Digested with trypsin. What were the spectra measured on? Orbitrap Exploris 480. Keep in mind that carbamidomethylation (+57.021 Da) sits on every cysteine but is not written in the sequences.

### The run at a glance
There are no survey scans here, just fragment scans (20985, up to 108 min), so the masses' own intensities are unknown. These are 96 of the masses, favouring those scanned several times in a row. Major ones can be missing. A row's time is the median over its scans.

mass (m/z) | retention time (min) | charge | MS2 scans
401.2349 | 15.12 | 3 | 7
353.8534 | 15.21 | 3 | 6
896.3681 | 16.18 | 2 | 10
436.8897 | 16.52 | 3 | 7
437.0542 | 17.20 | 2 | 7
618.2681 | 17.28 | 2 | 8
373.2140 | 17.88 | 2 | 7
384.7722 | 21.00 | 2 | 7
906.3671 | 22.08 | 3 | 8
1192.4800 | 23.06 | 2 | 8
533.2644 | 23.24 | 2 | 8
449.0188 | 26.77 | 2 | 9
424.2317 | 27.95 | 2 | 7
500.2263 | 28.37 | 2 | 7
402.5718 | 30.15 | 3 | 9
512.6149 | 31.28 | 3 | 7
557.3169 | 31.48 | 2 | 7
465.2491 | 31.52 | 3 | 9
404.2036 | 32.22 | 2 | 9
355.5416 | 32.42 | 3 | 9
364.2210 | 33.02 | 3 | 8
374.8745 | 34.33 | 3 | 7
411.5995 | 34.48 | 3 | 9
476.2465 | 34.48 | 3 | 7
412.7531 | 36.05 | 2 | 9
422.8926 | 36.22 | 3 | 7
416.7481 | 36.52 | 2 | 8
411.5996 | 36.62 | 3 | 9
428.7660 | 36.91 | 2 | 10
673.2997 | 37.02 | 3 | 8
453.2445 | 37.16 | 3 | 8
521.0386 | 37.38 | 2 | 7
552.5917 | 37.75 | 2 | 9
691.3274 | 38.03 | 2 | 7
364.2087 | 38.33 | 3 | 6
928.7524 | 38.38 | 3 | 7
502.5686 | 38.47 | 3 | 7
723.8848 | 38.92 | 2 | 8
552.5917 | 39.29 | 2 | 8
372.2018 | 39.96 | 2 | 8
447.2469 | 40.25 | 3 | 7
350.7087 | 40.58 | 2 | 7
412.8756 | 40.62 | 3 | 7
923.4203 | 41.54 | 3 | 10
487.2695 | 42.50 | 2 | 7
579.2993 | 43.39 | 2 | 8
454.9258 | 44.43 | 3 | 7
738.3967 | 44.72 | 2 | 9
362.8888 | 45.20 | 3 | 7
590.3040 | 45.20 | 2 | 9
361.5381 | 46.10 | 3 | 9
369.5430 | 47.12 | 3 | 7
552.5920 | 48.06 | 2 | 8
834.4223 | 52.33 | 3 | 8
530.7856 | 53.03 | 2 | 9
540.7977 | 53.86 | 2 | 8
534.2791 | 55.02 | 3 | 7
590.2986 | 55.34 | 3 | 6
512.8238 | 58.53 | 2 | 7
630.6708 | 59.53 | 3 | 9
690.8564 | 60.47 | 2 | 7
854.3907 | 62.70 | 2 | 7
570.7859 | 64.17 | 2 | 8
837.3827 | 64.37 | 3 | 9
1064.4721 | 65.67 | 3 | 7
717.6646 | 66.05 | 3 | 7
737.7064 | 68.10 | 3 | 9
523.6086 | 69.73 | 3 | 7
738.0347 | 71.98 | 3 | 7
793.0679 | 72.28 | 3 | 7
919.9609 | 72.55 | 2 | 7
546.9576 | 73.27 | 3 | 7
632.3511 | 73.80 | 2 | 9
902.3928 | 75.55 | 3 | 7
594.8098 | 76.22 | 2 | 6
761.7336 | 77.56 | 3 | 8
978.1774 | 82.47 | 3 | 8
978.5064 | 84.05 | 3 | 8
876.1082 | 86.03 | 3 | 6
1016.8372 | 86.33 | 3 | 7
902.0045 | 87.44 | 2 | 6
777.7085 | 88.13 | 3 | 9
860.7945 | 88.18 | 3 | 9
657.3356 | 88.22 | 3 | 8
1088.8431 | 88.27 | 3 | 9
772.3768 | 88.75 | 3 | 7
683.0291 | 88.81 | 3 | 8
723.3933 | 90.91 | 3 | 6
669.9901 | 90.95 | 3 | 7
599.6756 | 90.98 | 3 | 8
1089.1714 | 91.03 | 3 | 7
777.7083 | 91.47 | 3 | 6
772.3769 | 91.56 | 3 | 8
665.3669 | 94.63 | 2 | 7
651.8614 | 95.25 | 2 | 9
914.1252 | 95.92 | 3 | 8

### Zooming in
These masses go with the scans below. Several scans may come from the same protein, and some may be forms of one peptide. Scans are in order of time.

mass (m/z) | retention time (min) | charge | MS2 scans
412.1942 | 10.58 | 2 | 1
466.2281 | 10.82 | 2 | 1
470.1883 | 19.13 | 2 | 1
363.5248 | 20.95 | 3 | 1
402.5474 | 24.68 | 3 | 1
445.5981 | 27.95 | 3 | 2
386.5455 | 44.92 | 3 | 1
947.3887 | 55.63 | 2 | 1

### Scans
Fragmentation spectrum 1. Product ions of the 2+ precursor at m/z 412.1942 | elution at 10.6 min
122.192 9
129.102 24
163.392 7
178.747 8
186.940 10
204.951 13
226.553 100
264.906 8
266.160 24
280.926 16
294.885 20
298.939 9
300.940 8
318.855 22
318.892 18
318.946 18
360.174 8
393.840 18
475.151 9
Peak annotations:
360.17 b3+
Candidate peptides:
1. KACM[Oxidation]LGQ: 60%

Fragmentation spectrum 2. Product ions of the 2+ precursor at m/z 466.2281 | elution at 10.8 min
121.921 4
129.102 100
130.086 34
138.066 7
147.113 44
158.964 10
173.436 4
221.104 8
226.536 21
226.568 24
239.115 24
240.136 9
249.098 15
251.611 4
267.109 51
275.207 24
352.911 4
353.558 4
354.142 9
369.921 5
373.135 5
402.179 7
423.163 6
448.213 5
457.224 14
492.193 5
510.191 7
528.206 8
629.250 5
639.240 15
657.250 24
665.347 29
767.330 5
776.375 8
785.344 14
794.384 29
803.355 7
Peak annotations:
129.10 y1-H2O+
130.09 y1-NH3+
147.11 y1+
239.12 a2+
249.10 b2-H2O+
267.11 b2+
275.21 y2+
354.14 b3+
423.16 b4-H2O+
457.22 prec-H2O++
510.19 b5-H2O+
528.21 b5+
629.25 a6+
639.24 b6-H2O+
657.25 b6+
665.35 y6+
767.33 b7-H2O+
776.38 y7-H2O+
785.34 b7+
794.38 y7+
Candidate peptides:
1. HESSSEKK: 99%

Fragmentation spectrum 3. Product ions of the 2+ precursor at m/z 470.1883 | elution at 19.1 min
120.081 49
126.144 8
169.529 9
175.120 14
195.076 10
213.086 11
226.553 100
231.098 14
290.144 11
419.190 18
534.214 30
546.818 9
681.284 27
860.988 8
Peak annotations:
120.08 imm. F
175.12 y1+
290.14 y2+
419.19 y3+
534.21 y4+
Candidate peptides:
1. FEEDEDR: 98%

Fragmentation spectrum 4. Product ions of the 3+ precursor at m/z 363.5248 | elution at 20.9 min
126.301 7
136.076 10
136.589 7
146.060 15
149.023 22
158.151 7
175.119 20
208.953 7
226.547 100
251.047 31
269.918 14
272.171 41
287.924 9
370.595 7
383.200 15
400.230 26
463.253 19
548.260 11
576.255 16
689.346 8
Peak annotations:
136.59 y2++
175.12 y1+
272.17 y2+
383.20 y9++
400.23 y4+
689.35 b8+
Candidate peptides:
1. VHSGGPGPGAPR: 55%

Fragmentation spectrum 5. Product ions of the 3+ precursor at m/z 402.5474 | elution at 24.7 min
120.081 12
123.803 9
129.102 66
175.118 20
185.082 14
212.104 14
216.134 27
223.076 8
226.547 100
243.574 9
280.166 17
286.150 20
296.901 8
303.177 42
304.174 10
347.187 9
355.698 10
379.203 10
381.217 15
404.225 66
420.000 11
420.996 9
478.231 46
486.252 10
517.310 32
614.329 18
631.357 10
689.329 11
Peak annotations:
120.08 imm. F
175.12 y1+
286.15 y2-NH3+
303.18 y2+
404.23 y3+
517.31 y4+
689.33 b6+
Candidate peptides:
1. NKFDPSLTQR: 85%

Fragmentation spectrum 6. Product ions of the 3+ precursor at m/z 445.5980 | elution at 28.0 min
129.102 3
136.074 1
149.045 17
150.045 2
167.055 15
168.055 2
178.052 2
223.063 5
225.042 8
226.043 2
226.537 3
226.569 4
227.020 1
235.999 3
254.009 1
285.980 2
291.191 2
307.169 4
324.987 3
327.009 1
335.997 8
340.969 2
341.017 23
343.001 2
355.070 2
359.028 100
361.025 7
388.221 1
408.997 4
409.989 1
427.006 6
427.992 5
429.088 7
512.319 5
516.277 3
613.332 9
Peak annotations:
136.07 imm. Y
307.17 b5++
613.33 b5+
Candidate peptides:
1. LRSQQISKIYV: 60%

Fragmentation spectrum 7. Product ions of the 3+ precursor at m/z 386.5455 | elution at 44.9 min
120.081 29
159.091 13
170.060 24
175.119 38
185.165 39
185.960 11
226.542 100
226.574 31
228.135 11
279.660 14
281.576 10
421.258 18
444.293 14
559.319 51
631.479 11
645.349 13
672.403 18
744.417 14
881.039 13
Peak annotations:
120.08 imm. F
159.09 imm. W
175.12 y1+
279.66 y4++
421.26 y3+
645.35 y5+
744.42 y6+
Candidate peptides:
1. WVQVSHVFR: 98%

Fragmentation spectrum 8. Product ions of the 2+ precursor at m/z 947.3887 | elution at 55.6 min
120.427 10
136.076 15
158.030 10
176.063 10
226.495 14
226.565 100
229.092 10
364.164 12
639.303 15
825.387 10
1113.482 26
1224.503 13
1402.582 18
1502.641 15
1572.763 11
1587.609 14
Peak annotations:
136.08 imm. Y
229.09 b4+
639.30 y5+
825.39 y6+
1113.48 y10+
1224.50 y11-NH3+
1502.64 y13+
Candidate peptides:
1. GGGGYTCQSGSGWDEFTK: 90%

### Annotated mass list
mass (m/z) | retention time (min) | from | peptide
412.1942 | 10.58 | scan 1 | KACM[Oxidation]LGQ (uncertain)
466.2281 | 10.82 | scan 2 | HESSSEKK
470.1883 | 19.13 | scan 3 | FEEDEDR
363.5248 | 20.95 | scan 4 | VHSGGPGPGAPR (uncertain)
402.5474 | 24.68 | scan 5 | NKFDPSLTQR
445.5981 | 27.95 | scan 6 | LRSQQISKIYV (uncertain)
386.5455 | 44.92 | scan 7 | WVQVSHVFR
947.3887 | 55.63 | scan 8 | GGGGYTCQSGSGWDEFTK